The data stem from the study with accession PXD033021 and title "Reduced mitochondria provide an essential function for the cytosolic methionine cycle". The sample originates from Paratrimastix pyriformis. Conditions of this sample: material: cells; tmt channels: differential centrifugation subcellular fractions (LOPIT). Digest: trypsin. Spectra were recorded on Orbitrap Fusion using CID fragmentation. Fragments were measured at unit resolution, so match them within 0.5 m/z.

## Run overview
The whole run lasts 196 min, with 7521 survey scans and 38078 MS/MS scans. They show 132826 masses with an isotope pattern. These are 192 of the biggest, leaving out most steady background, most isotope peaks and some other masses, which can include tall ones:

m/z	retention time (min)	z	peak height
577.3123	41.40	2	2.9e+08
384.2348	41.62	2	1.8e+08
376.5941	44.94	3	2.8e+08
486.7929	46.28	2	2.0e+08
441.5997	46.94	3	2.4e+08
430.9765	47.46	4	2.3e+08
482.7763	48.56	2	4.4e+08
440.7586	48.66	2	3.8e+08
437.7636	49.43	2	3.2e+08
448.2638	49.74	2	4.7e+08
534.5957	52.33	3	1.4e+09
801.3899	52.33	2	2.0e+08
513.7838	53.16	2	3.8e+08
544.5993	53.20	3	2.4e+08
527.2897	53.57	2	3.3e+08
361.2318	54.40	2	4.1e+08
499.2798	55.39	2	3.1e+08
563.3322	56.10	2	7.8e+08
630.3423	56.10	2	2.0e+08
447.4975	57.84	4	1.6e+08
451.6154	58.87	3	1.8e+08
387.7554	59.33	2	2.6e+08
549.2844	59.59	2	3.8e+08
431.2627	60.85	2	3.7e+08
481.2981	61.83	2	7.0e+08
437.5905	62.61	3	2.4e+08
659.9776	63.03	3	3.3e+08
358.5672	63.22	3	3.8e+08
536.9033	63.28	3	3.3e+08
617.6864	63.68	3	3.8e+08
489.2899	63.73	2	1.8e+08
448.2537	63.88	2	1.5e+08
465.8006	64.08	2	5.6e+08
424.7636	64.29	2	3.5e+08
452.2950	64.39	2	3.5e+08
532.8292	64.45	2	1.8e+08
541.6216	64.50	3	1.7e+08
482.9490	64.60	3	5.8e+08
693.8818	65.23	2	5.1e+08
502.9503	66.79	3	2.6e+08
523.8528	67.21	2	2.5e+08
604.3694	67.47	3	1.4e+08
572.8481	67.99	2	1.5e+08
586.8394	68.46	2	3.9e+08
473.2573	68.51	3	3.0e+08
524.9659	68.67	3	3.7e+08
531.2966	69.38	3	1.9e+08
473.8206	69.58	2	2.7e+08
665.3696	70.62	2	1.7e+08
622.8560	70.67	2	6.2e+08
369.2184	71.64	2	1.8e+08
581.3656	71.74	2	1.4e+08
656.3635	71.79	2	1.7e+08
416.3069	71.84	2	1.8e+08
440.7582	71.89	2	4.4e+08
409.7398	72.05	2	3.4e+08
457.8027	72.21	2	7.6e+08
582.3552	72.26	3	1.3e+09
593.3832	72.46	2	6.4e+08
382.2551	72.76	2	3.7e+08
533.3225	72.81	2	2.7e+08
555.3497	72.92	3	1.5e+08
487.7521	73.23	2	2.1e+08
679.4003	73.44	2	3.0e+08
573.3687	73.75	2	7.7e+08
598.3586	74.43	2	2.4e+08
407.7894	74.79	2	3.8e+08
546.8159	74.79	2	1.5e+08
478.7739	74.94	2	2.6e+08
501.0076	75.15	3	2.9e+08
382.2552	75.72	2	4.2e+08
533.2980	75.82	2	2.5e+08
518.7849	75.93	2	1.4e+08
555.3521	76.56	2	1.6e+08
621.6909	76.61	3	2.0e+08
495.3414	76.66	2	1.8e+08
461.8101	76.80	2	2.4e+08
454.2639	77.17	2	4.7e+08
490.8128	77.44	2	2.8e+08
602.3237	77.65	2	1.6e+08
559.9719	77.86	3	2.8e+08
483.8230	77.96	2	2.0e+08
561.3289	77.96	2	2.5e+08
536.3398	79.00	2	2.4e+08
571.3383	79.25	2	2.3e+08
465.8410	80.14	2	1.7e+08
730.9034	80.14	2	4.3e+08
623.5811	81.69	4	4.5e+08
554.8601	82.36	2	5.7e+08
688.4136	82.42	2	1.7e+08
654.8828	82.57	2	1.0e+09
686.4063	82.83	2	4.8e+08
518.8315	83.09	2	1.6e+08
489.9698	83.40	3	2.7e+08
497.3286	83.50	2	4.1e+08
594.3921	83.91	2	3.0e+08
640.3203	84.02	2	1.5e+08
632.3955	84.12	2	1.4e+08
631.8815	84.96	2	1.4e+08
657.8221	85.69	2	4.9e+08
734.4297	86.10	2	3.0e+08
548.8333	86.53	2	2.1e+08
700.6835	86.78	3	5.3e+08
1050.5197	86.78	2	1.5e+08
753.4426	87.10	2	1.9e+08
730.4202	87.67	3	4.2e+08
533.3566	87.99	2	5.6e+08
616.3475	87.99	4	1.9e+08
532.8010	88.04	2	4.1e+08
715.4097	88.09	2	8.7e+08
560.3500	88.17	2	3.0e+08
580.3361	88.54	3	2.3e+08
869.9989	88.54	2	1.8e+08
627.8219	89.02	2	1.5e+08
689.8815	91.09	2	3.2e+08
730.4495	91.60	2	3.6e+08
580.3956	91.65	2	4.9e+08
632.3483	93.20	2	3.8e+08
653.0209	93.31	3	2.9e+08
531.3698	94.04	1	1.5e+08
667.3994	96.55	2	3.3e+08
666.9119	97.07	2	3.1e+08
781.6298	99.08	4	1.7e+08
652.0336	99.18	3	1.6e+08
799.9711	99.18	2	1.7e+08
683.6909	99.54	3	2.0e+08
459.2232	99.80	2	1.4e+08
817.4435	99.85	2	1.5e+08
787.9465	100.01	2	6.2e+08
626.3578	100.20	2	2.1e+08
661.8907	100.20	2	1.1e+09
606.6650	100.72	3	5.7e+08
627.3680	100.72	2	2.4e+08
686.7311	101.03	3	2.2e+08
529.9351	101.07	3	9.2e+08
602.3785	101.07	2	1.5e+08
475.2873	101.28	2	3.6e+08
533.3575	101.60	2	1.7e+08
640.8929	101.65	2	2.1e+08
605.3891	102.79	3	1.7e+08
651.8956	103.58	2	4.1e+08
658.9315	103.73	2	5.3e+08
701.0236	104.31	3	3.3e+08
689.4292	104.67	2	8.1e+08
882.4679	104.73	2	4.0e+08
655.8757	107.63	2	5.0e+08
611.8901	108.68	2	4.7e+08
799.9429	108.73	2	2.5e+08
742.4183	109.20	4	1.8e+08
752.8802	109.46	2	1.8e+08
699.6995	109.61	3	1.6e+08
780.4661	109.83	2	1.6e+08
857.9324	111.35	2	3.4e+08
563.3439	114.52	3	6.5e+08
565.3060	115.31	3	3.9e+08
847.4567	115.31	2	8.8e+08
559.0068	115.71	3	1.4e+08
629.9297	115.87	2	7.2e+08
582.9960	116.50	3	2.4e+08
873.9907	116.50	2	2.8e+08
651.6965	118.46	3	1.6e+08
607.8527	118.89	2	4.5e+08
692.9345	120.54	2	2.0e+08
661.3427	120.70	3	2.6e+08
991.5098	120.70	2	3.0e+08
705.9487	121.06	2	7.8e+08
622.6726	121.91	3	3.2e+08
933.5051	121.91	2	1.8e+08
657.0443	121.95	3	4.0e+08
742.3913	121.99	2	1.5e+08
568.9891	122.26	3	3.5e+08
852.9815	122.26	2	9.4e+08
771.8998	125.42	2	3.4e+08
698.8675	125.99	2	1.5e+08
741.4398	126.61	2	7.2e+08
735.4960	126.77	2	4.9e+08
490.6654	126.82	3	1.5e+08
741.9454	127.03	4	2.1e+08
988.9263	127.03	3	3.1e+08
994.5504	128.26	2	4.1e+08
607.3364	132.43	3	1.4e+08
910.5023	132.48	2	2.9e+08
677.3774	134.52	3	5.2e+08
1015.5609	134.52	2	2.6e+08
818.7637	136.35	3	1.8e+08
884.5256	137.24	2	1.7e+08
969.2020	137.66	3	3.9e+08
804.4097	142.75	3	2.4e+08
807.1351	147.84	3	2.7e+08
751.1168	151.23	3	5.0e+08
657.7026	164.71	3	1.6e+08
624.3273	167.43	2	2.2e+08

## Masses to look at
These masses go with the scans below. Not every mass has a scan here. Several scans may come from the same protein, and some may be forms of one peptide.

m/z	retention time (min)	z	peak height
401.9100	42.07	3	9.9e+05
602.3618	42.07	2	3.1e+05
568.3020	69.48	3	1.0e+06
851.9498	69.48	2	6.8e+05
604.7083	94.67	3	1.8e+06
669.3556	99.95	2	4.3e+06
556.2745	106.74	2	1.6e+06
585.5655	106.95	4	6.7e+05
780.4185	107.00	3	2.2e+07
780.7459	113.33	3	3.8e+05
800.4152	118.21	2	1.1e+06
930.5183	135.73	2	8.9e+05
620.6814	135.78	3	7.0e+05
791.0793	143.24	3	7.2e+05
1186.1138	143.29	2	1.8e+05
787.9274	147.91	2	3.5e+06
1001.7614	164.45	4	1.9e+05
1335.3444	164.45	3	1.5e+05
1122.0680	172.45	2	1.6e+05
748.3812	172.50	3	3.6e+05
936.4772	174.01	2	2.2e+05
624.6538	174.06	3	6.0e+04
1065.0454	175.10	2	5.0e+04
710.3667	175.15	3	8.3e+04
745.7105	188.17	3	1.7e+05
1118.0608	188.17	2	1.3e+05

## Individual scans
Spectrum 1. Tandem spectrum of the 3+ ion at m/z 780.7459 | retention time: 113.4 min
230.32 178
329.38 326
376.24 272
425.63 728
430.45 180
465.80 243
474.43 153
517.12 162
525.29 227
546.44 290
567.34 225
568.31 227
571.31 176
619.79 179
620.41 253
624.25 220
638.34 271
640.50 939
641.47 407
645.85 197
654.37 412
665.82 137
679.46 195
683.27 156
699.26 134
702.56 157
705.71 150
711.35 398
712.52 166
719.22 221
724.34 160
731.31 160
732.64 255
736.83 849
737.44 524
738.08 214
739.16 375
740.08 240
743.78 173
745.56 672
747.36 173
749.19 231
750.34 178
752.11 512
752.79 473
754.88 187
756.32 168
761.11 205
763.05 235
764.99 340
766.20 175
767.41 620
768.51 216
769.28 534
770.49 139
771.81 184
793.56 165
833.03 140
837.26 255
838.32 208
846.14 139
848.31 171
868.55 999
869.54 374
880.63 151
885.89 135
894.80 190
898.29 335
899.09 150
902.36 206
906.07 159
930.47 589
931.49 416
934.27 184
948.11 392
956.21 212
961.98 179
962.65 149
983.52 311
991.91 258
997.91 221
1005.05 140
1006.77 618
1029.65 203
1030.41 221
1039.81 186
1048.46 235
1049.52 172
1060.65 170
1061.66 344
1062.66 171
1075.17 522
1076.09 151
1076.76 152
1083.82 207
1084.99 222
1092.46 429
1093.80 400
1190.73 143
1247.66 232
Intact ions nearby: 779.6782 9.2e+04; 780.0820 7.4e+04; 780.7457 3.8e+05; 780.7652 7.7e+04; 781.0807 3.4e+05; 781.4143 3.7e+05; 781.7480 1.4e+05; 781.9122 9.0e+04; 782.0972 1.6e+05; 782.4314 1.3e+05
Suggested sequence: no reliable match

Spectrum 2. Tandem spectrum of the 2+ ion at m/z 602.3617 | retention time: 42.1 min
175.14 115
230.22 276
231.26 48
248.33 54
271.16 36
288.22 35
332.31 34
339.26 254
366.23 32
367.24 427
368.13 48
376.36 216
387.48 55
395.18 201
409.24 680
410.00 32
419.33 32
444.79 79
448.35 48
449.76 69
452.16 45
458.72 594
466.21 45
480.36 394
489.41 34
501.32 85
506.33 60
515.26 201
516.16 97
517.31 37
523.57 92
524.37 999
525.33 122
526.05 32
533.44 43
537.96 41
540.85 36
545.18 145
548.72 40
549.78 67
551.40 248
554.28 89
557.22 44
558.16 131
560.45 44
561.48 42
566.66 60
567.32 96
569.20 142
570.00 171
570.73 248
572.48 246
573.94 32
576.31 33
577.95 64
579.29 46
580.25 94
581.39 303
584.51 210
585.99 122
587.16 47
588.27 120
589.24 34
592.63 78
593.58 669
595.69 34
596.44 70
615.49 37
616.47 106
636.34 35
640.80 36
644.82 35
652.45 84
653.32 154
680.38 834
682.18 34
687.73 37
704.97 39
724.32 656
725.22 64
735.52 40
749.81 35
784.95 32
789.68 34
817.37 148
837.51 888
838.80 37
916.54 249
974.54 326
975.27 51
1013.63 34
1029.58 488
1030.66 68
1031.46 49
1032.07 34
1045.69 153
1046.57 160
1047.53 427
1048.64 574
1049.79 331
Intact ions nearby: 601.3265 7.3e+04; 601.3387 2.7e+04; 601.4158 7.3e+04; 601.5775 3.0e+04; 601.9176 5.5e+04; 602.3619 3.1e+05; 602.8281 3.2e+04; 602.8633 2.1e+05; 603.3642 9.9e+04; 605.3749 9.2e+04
Suggested sequence: [TMT6plex]-HIAEHVLR
P(correct): 99%
Alternatives: none in contention
Source protein: DNA helicase (PAPYR_5678, A0ABQ8ULA4)
Ion assignments: y1+ 175.14 | y2-NH3+ 271.16 | y2+ 288.22 | a1+ 339.26 | b1+ 367.24 | b1+ isotope 368.13 | b5++ 409.24 | b6++ 458.72 | b2+ 480.36 | y4+ 524.37 | y4+ isotope 525.33 | b3-H2O+ 533.44 | b3+ 551.40 | precursor-H2O++ 593.58 | y5-NH3+ 636.34 | a4+ 652.45 | y5+ 653.32 | b4+ 680.38 | y6+ 724.32 | y6+ isotope 725.22 | b5+ 817.37 | y7+ 837.51 | b6+ 916.54 | b7+ 1029.58 | b7+ isotope 1030.66

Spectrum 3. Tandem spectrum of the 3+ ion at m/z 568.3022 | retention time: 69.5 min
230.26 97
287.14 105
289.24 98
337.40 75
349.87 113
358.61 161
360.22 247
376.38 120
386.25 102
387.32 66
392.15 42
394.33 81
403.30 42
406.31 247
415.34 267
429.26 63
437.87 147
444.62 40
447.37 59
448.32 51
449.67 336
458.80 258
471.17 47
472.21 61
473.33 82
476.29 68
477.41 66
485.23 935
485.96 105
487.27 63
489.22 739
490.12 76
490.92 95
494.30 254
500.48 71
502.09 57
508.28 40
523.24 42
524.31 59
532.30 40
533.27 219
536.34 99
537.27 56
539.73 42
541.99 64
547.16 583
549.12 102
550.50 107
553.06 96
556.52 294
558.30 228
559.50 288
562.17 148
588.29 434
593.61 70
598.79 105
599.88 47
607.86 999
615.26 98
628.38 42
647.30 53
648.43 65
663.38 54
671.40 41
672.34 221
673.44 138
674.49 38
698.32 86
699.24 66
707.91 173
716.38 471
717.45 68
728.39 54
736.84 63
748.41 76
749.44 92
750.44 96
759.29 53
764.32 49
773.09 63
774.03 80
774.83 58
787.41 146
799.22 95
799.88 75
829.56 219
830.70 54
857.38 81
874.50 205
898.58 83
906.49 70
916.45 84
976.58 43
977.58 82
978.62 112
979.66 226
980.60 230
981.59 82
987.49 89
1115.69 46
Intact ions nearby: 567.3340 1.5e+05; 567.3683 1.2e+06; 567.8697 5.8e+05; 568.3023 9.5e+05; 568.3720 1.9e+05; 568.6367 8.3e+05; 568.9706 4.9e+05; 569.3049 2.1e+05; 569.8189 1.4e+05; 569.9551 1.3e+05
Suggested sequence: [TMT6plex]-AQADTLSAQVEANR
P(correct): 99%
Alternatives: none in contention
Source protein: Intraflagellar Transport Protein 72/74 (PAPYR_8455, A0ABQ8UAK9)
Ion assignments: y2+ 289.24 | y3+ 360.22 | y7++ 394.33 | b2+ 429.26 | y8++ 437.87 | b7-H2O++ 449.67 | b7++ 458.80 | b8-H2O++ or y9-H2O++ 485.23 | y4+ 489.22 | y4+ isotope 490.12 | y9++ or b8++ 494.30 | b9++ 558.30 | y5+ 588.29 | b10-H2O++ 598.79 | b10++ 607.86 | b4+ 615.26 | b11++ 672.34 | b5-H2O+ or y6-H2O+ 698.32 | b12++ 707.91 | y6+ or b5+ 716.38 | y7+ 787.41 | b6+ 829.56 | b6+ isotope 830.70 | y8-NH3+ 857.38 | y8+ 874.50 | b7+ 916.45 | y9+ or b8+ 987.49 | b9+ 1115.69

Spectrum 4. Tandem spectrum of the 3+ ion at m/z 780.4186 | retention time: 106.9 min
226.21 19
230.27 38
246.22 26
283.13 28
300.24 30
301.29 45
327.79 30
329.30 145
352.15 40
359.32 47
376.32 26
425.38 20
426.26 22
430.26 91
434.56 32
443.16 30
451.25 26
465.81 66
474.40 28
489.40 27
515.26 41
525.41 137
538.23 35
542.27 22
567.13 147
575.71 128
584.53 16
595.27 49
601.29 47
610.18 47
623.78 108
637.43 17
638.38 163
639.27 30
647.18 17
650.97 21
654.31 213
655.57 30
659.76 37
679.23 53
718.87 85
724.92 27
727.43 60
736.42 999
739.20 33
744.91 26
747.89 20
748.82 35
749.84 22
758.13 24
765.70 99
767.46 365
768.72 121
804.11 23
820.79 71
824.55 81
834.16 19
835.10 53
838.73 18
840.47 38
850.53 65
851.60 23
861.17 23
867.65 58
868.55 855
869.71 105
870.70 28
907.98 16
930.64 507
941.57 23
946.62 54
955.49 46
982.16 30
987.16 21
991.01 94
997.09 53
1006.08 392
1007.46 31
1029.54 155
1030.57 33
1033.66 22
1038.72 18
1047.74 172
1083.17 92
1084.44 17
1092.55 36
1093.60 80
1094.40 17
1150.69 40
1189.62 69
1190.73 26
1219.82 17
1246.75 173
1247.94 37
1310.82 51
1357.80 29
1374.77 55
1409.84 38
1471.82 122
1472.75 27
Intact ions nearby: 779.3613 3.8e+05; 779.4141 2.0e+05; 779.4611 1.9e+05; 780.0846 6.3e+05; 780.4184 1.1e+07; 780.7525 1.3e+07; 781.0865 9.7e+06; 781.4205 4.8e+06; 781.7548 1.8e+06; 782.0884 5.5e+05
Suggested sequence: [TMT6plex]-VPVLETPQGC[Carbamidomethyl]VFESHAIAR
P(correct): 99%
Alternatives: none in contention
Source protein: DNA helicase (PAPYR_5678, A0ABQ8ULA4)
Ion assignments: y2+ 246.22 | a1+ 301.29 | b1+ 329.30 | y3+ 359.32 | b2+ 426.26 | y4+ 430.26 | y9++ 515.26 | b3+ 525.41 | y5+ or b9-H2O++ 567.13 | b9++ 575.71 | y10++ 595.27 | y11++ 623.78 | b4+ 638.38 | b4+ isotope 639.27 | y6+ 654.31 | y13++ 736.42 | b5+ 767.46 | b6-H2O+ 850.53 | b6+ 868.55 | b6+ isotope 869.71 | y8+ 930.64 | b15++ 955.49 | b16++ 991.01 | y18++ 1006.08 | y9+ 1029.54 | y9+ isotope 1030.57 | b17++ 1047.74 | b18++ 1083.17 | b8+ 1093.60 | b8+ isotope 1094.40 | b9+ 1150.69 | y10+ 1189.62 | y10+ isotope 1190.73 | y11+ 1246.75 | y11+ isotope 1247.94 | b10+ 1310.82 | y12+ 1374.77 | b11+ 1409.84 | y13+ 1471.82 | y13+ isotope 1472.75

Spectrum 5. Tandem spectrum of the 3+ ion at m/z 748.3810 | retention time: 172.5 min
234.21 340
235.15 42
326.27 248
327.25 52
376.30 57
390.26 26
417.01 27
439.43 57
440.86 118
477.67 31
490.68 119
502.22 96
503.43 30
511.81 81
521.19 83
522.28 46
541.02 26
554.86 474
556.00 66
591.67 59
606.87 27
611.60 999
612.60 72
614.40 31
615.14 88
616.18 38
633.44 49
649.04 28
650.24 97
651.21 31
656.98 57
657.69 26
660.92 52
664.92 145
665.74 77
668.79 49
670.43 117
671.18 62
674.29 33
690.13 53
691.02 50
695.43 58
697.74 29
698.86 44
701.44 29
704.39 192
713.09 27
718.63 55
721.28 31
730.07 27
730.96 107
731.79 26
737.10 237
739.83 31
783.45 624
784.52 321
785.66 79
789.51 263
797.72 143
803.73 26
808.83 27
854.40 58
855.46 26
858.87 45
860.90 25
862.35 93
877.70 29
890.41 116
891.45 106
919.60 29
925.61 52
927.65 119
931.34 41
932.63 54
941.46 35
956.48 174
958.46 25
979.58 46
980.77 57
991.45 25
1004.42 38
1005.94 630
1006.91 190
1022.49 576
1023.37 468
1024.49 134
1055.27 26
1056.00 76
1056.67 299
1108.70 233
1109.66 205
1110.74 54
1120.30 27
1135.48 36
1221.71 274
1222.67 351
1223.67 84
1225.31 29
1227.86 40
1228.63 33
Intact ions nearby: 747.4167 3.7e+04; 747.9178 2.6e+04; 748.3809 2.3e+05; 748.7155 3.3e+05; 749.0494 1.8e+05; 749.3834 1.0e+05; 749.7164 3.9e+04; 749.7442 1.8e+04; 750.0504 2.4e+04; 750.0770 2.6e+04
Suggested sequence: [TMT6plex]-YYNIPVEIPAGFEMGVTN
P(correct): 99%
Alternatives: none in contention
Source protein: DNA helicase (PAPYR_5678, A0ABQ8ULA4)
Ion assignments: y2+ 234.21 | y4+ 390.26 | b5++ 440.86 | y5+ 521.19 | b7++ 554.86 | b8++ 611.60 | y6+ 650.24 | y6+ isotope 651.21 | b3+ 670.43 | b10++ 695.43 | b4+ 783.45 | b4+ isotope 784.52 | b12++ 797.72 | y8+ 854.40 | y8+ isotope 855.46 | b13++ 862.35 | y9+ 925.61 | b14++ 927.65 | b15++ 956.48 | b6+ 979.58 | b16++ 1005.94 | y10+ 1022.49 | y10+ isotope 1023.37 | b7+ 1108.70 | b7+ isotope 1109.66 | b8+ 1221.71

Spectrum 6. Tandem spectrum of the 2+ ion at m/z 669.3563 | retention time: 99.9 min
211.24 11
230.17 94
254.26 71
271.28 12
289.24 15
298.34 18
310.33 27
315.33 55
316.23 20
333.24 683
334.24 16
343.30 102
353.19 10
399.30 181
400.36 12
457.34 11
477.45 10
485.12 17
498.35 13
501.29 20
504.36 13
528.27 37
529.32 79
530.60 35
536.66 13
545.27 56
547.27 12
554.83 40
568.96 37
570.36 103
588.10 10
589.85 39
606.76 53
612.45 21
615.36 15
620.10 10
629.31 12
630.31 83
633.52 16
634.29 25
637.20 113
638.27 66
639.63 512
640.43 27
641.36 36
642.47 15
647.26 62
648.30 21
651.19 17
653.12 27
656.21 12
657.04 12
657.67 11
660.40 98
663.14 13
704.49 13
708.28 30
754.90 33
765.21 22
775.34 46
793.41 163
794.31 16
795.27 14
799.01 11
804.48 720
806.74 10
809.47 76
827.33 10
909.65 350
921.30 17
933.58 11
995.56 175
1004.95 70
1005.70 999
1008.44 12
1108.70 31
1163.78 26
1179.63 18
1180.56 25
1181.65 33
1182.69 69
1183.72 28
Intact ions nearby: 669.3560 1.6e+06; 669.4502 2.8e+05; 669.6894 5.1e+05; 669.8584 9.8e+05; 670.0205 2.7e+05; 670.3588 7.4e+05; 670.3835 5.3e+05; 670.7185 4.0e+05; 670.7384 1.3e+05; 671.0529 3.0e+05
Suggested sequence: [TMT6plex]-LWTYPN[Deamidated]GTR
P(correct): 99%
Alternatives: none in contention
Source protein: DNA helicase (PAPYR_5678, A0ABQ8ULA4)
Ion assignments: y3+ 333.24 | b1+ 343.30 | y5-NH3+ 528.27 | b2+ 529.32 | y5+ 545.27 | b3-H2O+ 612.45 | b3+ 630.31 | precursor-H2O++ 660.40 | y6+ 708.28 | b4-H2O+ 775.34 | b4+ 793.41 | b4+ isotope 794.31 | y7+ 809.47 | y8+ 995.56 | b6+ 1005.70 | b8+ 1163.78

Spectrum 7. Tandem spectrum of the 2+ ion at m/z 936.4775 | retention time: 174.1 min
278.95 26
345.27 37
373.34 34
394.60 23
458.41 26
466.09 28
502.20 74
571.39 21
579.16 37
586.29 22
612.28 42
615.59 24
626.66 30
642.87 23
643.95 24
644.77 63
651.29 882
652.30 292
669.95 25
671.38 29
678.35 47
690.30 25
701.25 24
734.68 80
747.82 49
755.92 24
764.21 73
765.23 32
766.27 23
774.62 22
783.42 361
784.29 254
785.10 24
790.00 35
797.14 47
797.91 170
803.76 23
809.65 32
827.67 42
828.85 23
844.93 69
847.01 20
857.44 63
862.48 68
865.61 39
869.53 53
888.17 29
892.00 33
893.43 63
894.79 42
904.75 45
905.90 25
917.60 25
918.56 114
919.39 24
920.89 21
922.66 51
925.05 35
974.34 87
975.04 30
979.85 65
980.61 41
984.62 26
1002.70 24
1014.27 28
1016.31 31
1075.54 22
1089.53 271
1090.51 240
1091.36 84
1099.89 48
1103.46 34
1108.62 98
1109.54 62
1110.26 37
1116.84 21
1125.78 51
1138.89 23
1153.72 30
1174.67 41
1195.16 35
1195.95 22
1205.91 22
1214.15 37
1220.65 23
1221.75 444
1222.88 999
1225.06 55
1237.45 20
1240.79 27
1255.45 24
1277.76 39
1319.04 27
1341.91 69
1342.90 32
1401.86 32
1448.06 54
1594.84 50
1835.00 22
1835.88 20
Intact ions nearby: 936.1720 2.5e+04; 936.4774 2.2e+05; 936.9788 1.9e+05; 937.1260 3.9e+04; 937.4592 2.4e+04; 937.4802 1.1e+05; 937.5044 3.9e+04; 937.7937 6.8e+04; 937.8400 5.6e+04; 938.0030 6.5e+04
Compared with scan 5, this peptide measures about 371.18 Da lighter. Shared peaks include that scan's b4+, b7+ and b8+. Moved by the same mass: that scan's y10+ to 651.29 (y6+ here).
Suggested sequence: [TMT6plex]-YYNIPVEIPAGFEM
P(correct): 99%
Alternatives: none in contention
Source protein: DNA helicase (PAPYR_5678, A0ABQ8ULA4)
Ion assignments: y6+ 651.29 | b4+ 783.42 | b5-H2O+ 862.48 | y8+ 893.43 | y9-H2O+ 974.34 | y10+ 1089.53 | b7+ 1108.62 | b7+ isotope 1109.54 | b8+ 1221.75

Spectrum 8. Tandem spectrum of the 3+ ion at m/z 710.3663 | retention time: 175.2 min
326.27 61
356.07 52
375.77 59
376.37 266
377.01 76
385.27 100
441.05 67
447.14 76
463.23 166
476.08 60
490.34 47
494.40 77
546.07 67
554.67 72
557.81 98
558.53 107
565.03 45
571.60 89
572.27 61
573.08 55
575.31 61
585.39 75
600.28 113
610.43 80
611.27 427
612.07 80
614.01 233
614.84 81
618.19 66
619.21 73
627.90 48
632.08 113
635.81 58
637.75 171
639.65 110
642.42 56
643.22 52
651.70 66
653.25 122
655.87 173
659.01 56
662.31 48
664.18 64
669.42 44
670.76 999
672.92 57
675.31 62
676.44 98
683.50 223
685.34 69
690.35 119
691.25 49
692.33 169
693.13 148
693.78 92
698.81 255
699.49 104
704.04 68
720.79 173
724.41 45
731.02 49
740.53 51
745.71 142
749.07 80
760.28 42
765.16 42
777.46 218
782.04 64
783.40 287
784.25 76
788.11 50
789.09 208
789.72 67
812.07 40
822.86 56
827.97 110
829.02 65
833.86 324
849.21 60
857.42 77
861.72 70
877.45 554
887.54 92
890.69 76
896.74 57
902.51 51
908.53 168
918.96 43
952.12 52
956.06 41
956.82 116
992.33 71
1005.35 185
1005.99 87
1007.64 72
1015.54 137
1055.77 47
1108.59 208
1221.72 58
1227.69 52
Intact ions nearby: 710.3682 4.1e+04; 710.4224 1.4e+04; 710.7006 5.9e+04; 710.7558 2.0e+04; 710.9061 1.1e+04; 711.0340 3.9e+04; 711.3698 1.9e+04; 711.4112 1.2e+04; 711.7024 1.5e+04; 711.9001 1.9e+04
Against scan 5, the neutral mass is about 114.04 Da lighter. The peaks in common include that scan's b4+, b7+, b8+, b8++ and b16++. Shifted by that mass: that scan's y8+ to 740.53 (y7+ here), y10+ to 908.53 (y9+ here).
Suggested sequence: [TMT6plex]-YYNIPVEIPAGFEMGVT
P(correct): 90%
Alternatives: none in contention
Source protein: DNA helicase (PAPYR_5678, A0ABQ8ULA4)
Ion assignments: b8++ 611.27 | a3+ 642.42 | y6+ 683.50 | y7+ 740.53 | b4+ 783.40 | b4+ isotope 784.25 | y9+ 908.53 | b16++ 1005.99 | b7+ 1108.59 | b8+ 1221.72

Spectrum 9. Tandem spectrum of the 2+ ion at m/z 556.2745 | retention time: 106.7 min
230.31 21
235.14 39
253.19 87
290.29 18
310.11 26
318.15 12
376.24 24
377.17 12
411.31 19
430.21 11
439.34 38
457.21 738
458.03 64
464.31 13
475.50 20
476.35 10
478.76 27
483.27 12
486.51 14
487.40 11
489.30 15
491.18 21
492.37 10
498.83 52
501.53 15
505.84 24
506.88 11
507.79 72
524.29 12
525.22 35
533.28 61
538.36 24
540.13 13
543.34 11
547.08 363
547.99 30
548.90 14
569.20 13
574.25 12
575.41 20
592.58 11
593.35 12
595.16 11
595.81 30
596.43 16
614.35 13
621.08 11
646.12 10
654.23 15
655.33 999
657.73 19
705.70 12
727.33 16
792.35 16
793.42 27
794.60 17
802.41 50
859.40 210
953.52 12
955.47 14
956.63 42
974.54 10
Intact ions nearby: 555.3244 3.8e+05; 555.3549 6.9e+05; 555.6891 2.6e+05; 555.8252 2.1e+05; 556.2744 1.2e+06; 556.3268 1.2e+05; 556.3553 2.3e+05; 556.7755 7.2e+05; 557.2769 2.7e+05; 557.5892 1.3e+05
Suggested sequence: [TMT6plex]-YFDFGPH
P(correct): 98%
Alternatives: none in contention
Source protein: Maspardin (PAPYR_4260, A0ABQ8UPT6)
Ion assignments: y2-H2O+ 235.14 | y2+ 253.19 | y3+ 310.11 | y4+ 457.21 | y4+ isotope 458.03 | precursor-H2O++ 547.08 | b3+ 655.33 | b4+ 802.41 | b5+ 859.40 | b6+ 956.63

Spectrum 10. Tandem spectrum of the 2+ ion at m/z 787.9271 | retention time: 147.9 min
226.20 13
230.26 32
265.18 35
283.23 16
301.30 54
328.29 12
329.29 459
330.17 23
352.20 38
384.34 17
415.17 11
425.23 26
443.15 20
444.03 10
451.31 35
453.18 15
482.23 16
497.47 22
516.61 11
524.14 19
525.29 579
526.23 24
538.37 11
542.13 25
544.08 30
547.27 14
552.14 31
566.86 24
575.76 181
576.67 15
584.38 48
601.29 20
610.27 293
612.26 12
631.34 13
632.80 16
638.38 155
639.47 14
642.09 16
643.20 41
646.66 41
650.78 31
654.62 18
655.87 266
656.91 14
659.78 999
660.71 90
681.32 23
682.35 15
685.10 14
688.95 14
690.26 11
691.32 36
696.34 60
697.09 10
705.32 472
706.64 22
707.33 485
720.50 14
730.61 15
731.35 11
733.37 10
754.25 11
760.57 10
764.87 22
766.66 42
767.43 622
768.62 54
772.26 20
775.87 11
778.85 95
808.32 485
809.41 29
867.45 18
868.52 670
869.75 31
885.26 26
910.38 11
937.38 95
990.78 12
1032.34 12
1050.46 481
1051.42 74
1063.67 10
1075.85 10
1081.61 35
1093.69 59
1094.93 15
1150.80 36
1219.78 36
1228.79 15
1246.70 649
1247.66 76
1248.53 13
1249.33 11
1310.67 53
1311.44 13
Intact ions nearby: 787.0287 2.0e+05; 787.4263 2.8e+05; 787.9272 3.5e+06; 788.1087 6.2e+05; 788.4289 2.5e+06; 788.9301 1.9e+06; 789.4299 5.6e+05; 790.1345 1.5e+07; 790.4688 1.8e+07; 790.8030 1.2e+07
Against scan 4, the neutral mass is about 764.39 Da lighter. The peaks in common include scan 4's b1+, b3+, b4+, b5+, b6+, b8+ and b10+. Shifted by that mass: scan 4's y9+ to 265.18 (y2+ here), y10+ to 425.23 (y3+ here), y12+ to 610.27 (y5+ here), y13+ to 707.33 (y6+ here).
Suggested sequence: [TMT6plex]-VPVLETPQGC[Carbamidomethyl]VF
P(correct): 99%
Alternatives: none in contention
Source protein: DNA helicase (PAPYR_5678, A0ABQ8ULA4)
Ion assignments: y2+ 265.18 | a1+ 301.30 | b1+ 329.29 | y3+ 425.23 | a3+ 497.47 | b3+ 525.29 | b3+ isotope 526.23 | y5+ 610.27 | b4+ 638.38 | b4+ isotope 639.47 | y6+ 707.33 | b5+ 767.43 | b5+ isotope 768.62 | precursor-H2O++ 778.85 | y7+ 808.32 | y7+ isotope 809.41 | b6+ 868.52 | y8+ 937.38 | y9+ 1050.46 | y9+ isotope 1051.42 | b8+ 1093.69 | y11+ 1246.70 | y11+ isotope 1247.66 | b10+ 1310.67

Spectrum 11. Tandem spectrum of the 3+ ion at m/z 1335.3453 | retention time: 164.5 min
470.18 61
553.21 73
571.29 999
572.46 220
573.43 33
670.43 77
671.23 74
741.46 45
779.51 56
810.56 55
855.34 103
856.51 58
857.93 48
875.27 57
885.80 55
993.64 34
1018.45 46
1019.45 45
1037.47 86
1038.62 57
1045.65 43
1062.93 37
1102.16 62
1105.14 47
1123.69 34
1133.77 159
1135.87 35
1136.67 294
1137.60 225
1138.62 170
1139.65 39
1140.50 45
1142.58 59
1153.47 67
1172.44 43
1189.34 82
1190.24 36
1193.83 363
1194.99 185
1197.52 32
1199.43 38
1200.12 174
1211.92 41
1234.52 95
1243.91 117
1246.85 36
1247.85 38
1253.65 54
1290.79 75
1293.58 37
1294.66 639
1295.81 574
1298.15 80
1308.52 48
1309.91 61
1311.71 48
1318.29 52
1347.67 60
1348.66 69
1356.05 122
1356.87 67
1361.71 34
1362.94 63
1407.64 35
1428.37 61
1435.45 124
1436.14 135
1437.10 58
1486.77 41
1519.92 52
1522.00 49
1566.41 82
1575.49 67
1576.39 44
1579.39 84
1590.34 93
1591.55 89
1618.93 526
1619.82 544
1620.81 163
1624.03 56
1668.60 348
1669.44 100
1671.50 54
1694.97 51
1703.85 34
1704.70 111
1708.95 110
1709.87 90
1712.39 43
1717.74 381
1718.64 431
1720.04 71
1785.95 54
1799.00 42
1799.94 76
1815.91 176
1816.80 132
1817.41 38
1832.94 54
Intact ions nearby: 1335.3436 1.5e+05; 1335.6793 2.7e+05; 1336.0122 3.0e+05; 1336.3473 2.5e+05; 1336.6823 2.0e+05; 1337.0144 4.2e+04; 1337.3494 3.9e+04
Suggested sequence: [TMT6plex]-LNC[Carbamidomethyl]GEAYVGTPQVPEENITILETLDYNAVPEGLR
P(correct): 90%
Alternatives: none in contention
Source protein: Maspardin (PAPYR_4260, A0ABQ8UPT6)
Ion assignments: y5+ 571.29 | y5+ isotope 572.46 | y6+ 670.43 | y7+ 741.46 | y8+ 855.34 | b7+ 1037.47 | b7+ isotope 1038.62 | y10+ 1133.77 | b8+ 1136.67 | b8+ isotope 1137.60 | y21++ 1193.83 | y22-H2O++ 1234.52 | y11+ 1246.85 | b10+ 1294.66 | b10+ isotope 1295.81 | y12+ 1347.67 | y24++ 1356.05 | b24++ 1436.14 | b12+ 1519.92 | b26++ 1575.49 | b13+ 1618.93 | b13+ isotope 1619.82 | b29++ 1717.74 | y16-H2O+ 1785.95

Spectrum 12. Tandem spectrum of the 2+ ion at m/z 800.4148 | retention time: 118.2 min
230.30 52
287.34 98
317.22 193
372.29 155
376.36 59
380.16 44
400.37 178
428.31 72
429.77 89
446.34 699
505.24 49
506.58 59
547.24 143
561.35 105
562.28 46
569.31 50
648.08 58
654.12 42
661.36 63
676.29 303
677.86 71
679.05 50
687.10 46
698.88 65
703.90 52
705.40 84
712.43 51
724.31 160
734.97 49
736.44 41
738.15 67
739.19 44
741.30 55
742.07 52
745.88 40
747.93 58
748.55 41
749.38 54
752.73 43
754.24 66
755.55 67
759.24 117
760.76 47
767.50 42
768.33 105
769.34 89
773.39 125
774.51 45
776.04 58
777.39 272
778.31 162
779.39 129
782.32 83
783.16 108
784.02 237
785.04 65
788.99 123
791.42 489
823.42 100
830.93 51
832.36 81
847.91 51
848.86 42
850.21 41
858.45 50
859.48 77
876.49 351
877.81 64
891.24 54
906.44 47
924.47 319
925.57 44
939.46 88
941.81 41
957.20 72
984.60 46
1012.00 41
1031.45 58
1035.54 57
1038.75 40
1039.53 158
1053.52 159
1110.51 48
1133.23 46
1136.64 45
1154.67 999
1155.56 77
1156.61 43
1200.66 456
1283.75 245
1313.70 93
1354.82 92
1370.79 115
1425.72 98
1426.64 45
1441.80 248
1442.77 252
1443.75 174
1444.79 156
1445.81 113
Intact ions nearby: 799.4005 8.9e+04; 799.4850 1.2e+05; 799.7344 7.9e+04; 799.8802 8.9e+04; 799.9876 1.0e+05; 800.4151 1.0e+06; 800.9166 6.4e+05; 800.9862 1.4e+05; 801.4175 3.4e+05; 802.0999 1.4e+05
Suggested sequence: [TMT6plex]-GIFETVYDEAAR
P(correct): 99%
Alternatives: none in contention
Source protein: DNA helicase (PAPYR_5678, A0ABQ8ULA4)
Ion assignments: b1+ 287.34 | y3+ 317.22 | a2+ 372.29 | b2+ 400.37 | y4-H2O+ 428.31 | y4+ 446.34 | b3+ 547.24 | y5+ 561.35 | y5+ isotope 562.28 | b4+ 676.29 | y6+ 724.31 | a5+ 749.38 | b5+ 777.39 | b5+ isotope 778.31 | precursor-H2O++ 791.42 | y7+ 823.42 | b6-H2O+ 858.45 | b6+ 876.49 | y8-H2O+ 906.44 | y8+ 924.47 | y8+ isotope 925.57 | y9-H2O+ 1035.54 | b7+ 1039.53 | y9+ 1053.52 | b8-H2O+ 1136.64 | b8+ 1154.67 | b8+ isotope 1155.56 | y10+ 1200.66 | b9+ 1283.75 | y11+ 1313.70 | b10+ 1354.82 | b11+ 1425.72 | b11+ isotope 1426.64

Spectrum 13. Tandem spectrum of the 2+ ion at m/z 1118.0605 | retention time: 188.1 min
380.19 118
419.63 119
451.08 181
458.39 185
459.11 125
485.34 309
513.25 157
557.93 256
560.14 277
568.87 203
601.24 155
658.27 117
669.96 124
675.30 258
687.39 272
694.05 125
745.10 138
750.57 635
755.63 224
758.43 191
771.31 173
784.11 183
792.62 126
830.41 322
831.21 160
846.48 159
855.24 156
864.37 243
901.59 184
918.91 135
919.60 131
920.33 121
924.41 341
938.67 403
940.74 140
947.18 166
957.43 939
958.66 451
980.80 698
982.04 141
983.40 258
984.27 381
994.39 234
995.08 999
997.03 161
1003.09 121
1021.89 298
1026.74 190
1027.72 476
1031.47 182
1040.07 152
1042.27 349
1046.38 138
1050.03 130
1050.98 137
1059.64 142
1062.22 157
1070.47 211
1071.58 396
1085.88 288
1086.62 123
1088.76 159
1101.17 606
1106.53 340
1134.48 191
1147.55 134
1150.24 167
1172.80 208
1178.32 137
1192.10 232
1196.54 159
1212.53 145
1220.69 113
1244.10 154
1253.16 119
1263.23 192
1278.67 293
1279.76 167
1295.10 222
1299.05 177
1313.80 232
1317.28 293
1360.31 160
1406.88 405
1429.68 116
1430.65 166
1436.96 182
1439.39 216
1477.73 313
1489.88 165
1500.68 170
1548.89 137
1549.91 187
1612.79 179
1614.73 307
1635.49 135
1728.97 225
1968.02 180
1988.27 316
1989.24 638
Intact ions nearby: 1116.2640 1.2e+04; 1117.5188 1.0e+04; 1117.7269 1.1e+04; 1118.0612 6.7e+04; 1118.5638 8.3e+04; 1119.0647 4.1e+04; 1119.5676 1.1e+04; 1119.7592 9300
Suggested sequence: [TMT6plex]-NDVEAAQIDQWLDFIQT
P(correct): 90%
Alternatives: none in contention
Source protein: DNA helicase (PAPYR_5678, A0ABQ8ULA4)
Ion assignments: b2+ 459.11 | b4+ 687.39 | b5+ 758.43 | b7+ 957.43 | b8+ 1070.47 | y9-H2O+ 1147.55 | y10+ 1278.67 | y10+ isotope 1279.76 | b10+ 1313.80 | y11+ 1406.88 | y12+ 1477.73 | y13+ 1548.89 | b12+ 1612.79 | b15+ 1988.27

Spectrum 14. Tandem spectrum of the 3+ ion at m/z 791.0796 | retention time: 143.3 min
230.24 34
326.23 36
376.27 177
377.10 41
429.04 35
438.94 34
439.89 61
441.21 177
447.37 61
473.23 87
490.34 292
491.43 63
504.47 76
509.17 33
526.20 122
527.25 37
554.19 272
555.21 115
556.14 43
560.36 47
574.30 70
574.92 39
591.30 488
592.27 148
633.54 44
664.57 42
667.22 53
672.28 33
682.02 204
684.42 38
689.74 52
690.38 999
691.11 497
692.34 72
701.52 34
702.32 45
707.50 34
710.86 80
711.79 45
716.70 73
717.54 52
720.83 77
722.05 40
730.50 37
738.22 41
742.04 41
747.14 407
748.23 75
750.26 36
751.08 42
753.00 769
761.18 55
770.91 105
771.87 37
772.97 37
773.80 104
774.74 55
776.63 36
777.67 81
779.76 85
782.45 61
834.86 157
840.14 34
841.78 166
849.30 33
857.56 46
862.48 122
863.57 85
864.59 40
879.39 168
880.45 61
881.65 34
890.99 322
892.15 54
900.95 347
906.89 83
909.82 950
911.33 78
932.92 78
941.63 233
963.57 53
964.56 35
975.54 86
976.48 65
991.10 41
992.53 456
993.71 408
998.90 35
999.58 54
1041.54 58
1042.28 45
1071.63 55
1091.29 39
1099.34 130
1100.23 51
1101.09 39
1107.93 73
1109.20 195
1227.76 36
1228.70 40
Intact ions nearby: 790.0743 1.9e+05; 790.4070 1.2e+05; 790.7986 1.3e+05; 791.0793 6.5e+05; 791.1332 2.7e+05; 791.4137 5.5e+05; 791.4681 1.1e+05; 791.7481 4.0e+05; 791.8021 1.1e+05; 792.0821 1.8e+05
Suggested sequence: YYNIPVEIPAGFEMGVTNK[TMT6plex]
P(correct): 99%
Alternatives: none in contention
Source protein: DNA helicase (PAPYR_5678, A0ABQ8ULA4)
Ion assignments: y1+ 376.27 | y1+ isotope 377.10 | b3+ 441.21 | y2-NH3+ 473.23 | y2+ 490.34 | y2+ isotope 491.43 | a4+ 526.20 | b4+ 554.19 | b4+ isotope 555.21 | y3-NH3+ 574.30 | y3+ 591.30 | y3+ isotope 592.27 | y4+ 690.38 | y12++ 747.14 | b6+ 750.26 | b15++ 841.78 | b7+ 879.39 | b7+ isotope 880.45 | b16++ 890.99 | y15++ 909.82 | b17++ 941.63 | b8-NH3+ 975.54 | b8-NH3+ isotope 976.48 | b8+ 992.53

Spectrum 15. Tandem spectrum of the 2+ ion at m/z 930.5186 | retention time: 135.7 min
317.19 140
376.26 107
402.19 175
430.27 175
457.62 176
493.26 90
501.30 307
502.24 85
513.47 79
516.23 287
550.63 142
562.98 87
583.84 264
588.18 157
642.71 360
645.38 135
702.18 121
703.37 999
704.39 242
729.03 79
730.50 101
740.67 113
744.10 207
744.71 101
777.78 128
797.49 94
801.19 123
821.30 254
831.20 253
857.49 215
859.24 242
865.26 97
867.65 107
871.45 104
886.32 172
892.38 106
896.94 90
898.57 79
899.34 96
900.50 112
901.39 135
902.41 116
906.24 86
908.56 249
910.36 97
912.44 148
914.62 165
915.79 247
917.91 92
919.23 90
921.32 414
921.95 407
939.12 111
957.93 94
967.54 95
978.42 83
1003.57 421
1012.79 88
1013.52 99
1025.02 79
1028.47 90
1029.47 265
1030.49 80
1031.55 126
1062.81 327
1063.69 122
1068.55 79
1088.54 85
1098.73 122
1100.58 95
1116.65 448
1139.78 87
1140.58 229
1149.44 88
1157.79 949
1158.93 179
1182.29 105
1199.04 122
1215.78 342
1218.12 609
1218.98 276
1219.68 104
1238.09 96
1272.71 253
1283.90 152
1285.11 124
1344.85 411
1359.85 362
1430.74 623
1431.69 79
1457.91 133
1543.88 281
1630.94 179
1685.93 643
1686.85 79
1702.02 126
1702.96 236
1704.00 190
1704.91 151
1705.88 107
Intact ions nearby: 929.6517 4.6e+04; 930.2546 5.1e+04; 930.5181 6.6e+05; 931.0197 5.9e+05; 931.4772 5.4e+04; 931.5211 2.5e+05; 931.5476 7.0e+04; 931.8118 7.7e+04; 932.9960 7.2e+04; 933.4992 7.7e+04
Suggested sequence: [TMT6plex]-SIASDQTAIVELLDR
P(correct): 99%
Alternatives: none in contention
Source protein: Intraflagellar Transport Protein 72/74 (PAPYR_8455, A0ABQ8UAK9)
Ion assignments: b1+ 317.19 | a2+ 402.19 | b2+ 430.27 | b3+ 501.30 | b3+ isotope 502.24 | y4+ 516.23 | y5+ 645.38 | b5+ 703.37 | b5+ isotope 704.39 | y7+ 857.49 | b7-H2O+ 914.62 | precursor-H2O++ 921.32 | b8+ 1003.57 | y9+ 1029.47 | y9+ isotope 1030.49 | b9-H2O+ 1098.73 | b9+ 1116.65 | y10+ 1157.79 | y10+ isotope 1158.93 | b10+ 1215.78 | y11+ 1272.71 | b11+ 1344.85 | y12+ 1359.85 | y13+ 1430.74 | y13+ isotope 1431.69 | b12+ 1457.91 | y14+ 1543.88 | b14+ 1685.93 | b14+ isotope 1686.85

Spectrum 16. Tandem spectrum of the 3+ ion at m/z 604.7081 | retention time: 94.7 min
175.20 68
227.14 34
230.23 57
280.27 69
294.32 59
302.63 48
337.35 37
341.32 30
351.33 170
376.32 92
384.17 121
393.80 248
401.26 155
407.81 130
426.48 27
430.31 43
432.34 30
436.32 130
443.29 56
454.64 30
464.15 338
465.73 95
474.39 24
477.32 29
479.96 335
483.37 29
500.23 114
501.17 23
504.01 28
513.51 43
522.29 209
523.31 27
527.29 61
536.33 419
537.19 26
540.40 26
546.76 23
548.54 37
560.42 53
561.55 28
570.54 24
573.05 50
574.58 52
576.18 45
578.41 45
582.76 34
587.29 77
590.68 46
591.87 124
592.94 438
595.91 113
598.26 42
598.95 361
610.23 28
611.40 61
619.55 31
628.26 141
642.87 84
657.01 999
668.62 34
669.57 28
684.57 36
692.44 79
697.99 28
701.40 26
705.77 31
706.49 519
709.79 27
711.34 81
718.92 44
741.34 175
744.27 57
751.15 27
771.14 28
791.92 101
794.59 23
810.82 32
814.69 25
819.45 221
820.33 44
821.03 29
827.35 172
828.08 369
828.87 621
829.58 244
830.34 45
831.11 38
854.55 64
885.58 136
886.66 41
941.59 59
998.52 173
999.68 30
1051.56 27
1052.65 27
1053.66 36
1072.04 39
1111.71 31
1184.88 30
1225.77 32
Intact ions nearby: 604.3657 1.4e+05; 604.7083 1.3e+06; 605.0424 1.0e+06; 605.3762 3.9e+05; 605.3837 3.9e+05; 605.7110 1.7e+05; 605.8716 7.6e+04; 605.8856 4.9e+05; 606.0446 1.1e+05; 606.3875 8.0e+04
Suggested sequence: [TMT6plex]-K[TMT6plex]NLGSILQVPER
P(correct): 99%
Alternatives: none in contention
Source protein: DNA helicase (PAPYR_5678, A0ABQ8ULA4)
Ion assignments: y1+ 175.20 | b2++ 351.33 | y3-NH3+ 384.17 | y3+ 401.26 | b3++ 407.81 | b4++ 436.32 | b5++ 479.96 | y4+ 500.23 | y4+ isotope 501.17 | b6++ 536.33 | b1+ 587.29 | b7++ 592.94 | precursor-H2O+++ 598.95 | y5+ 628.26 | b8++ 657.01 | b2+ 701.40 | b9++ 706.49 | y6+ 741.34 | b11++ 819.45 | y9+ 998.52 | y9+ isotope 999.68 | b6-H2O+ 1053.66 | y10+ 1111.71 | b7+ 1184.88 | y11+ 1225.77

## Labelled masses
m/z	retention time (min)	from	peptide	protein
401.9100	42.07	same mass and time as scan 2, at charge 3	[TMT6plex]-HIAEHVLR	DNA helicase (A0ABQ8ULA4)
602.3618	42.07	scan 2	[TMT6plex]-HIAEHVLR	DNA helicase (A0ABQ8ULA4)
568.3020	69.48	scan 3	[TMT6plex]-AQADTLSAQVEANR	Intraflagellar Transport Protein 72/74 (A0ABQ8UAK9)
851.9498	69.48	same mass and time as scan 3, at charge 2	[TMT6plex]-AQADTLSAQVEANR	Intraflagellar Transport Protein 72/74 (A0ABQ8UAK9)
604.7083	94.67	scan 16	[TMT6plex]-K[TMT6plex]NLGSILQVPER	DNA helicase (A0ABQ8ULA4)
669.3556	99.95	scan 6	[TMT6plex]-LWTYPN[Deamidated]GTR	DNA helicase (A0ABQ8ULA4)
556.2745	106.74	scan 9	[TMT6plex]-YFDFGPH	Maspardin (A0ABQ8UPT6)
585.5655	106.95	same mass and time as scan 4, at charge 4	[TMT6plex]-VPVLETPQGC[Carbamidomethyl]VFESHAIAR	DNA helicase (A0ABQ8ULA4)
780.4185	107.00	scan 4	[TMT6plex]-VPVLETPQGC[Carbamidomethyl]VFESHAIAR	DNA helicase (A0ABQ8ULA4)
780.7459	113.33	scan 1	unknown	-
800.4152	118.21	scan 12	[TMT6plex]-GIFETVYDEAAR	DNA helicase (A0ABQ8ULA4)
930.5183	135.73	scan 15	[TMT6plex]-SIASDQTAIVELLDR	Intraflagellar Transport Protein 72/74 (A0ABQ8UAK9)
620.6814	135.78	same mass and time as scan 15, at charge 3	[TMT6plex]-SIASDQTAIVELLDR	Intraflagellar Transport Protein 72/74 (A0ABQ8UAK9)
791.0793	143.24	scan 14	YYNIPVEIPAGFEMGVTNK[TMT6plex]	DNA helicase (A0ABQ8ULA4)
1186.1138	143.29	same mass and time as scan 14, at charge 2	YYNIPVEIPAGFEMGVTNK[TMT6plex]	DNA helicase (A0ABQ8ULA4)
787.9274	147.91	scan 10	[TMT6plex]-VPVLETPQGC[Carbamidomethyl]VF	DNA helicase (A0ABQ8ULA4)
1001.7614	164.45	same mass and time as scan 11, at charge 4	[TMT6plex]-LNC[Carbamidomethyl]GEAYVGTPQVPEENITILETLDYNAVPEGLR	Maspardin (A0ABQ8UPT6)
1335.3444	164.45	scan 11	[TMT6plex]-LNC[Carbamidomethyl]GEAYVGTPQVPEENITILETLDYNAVPEGLR	Maspardin (A0ABQ8UPT6)
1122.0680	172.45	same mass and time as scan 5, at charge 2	[TMT6plex]-YYNIPVEIPAGFEMGVTN	DNA helicase (A0ABQ8ULA4)
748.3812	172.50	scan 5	[TMT6plex]-YYNIPVEIPAGFEMGVTN	DNA helicase (A0ABQ8ULA4)
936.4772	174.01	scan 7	[TMT6plex]-YYNIPVEIPAGFEM	DNA helicase (A0ABQ8ULA4)
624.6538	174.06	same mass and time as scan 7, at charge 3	[TMT6plex]-YYNIPVEIPAGFEM	DNA helicase (A0ABQ8ULA4)
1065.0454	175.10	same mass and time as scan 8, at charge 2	[TMT6plex]-YYNIPVEIPAGFEMGVT	DNA helicase (A0ABQ8ULA4)
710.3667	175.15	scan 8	[TMT6plex]-YYNIPVEIPAGFEMGVT	DNA helicase (A0ABQ8ULA4)
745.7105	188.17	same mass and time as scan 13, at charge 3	[TMT6plex]-NDVEAAQIDQWLDFIQT	DNA helicase (A0ABQ8ULA4)
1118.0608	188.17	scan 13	[TMT6plex]-NDVEAAQIDQWLDFIQT	DNA helicase (A0ABQ8ULA4)

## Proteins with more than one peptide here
- Scans 2, 4, 5, 6, 7, 8, 10, 12, 13, 14 and 16: 11 peptides of DNA helicase (PAPYR_5678, A0ABQ8ULA4). These scans cover residues 525-532, 904-912, 922-940, 953-971, 989-1005, 1034-1045 and 1071-1082 of its 1495 residues.
- Scans 3 and 15: 2 peptides of Intraflagellar Transport Protein 72/74 (PAPYR_8455, A0ABQ8UAK9). These scans cover residues 78-92 and 200-213 of its 278 residues.
- Scans 9 and 11: 2 peptides of Maspardin (PAPYR_4260, A0ABQ8UPT6). These scans cover residues 43-49 and 206-239 of its 386 residues.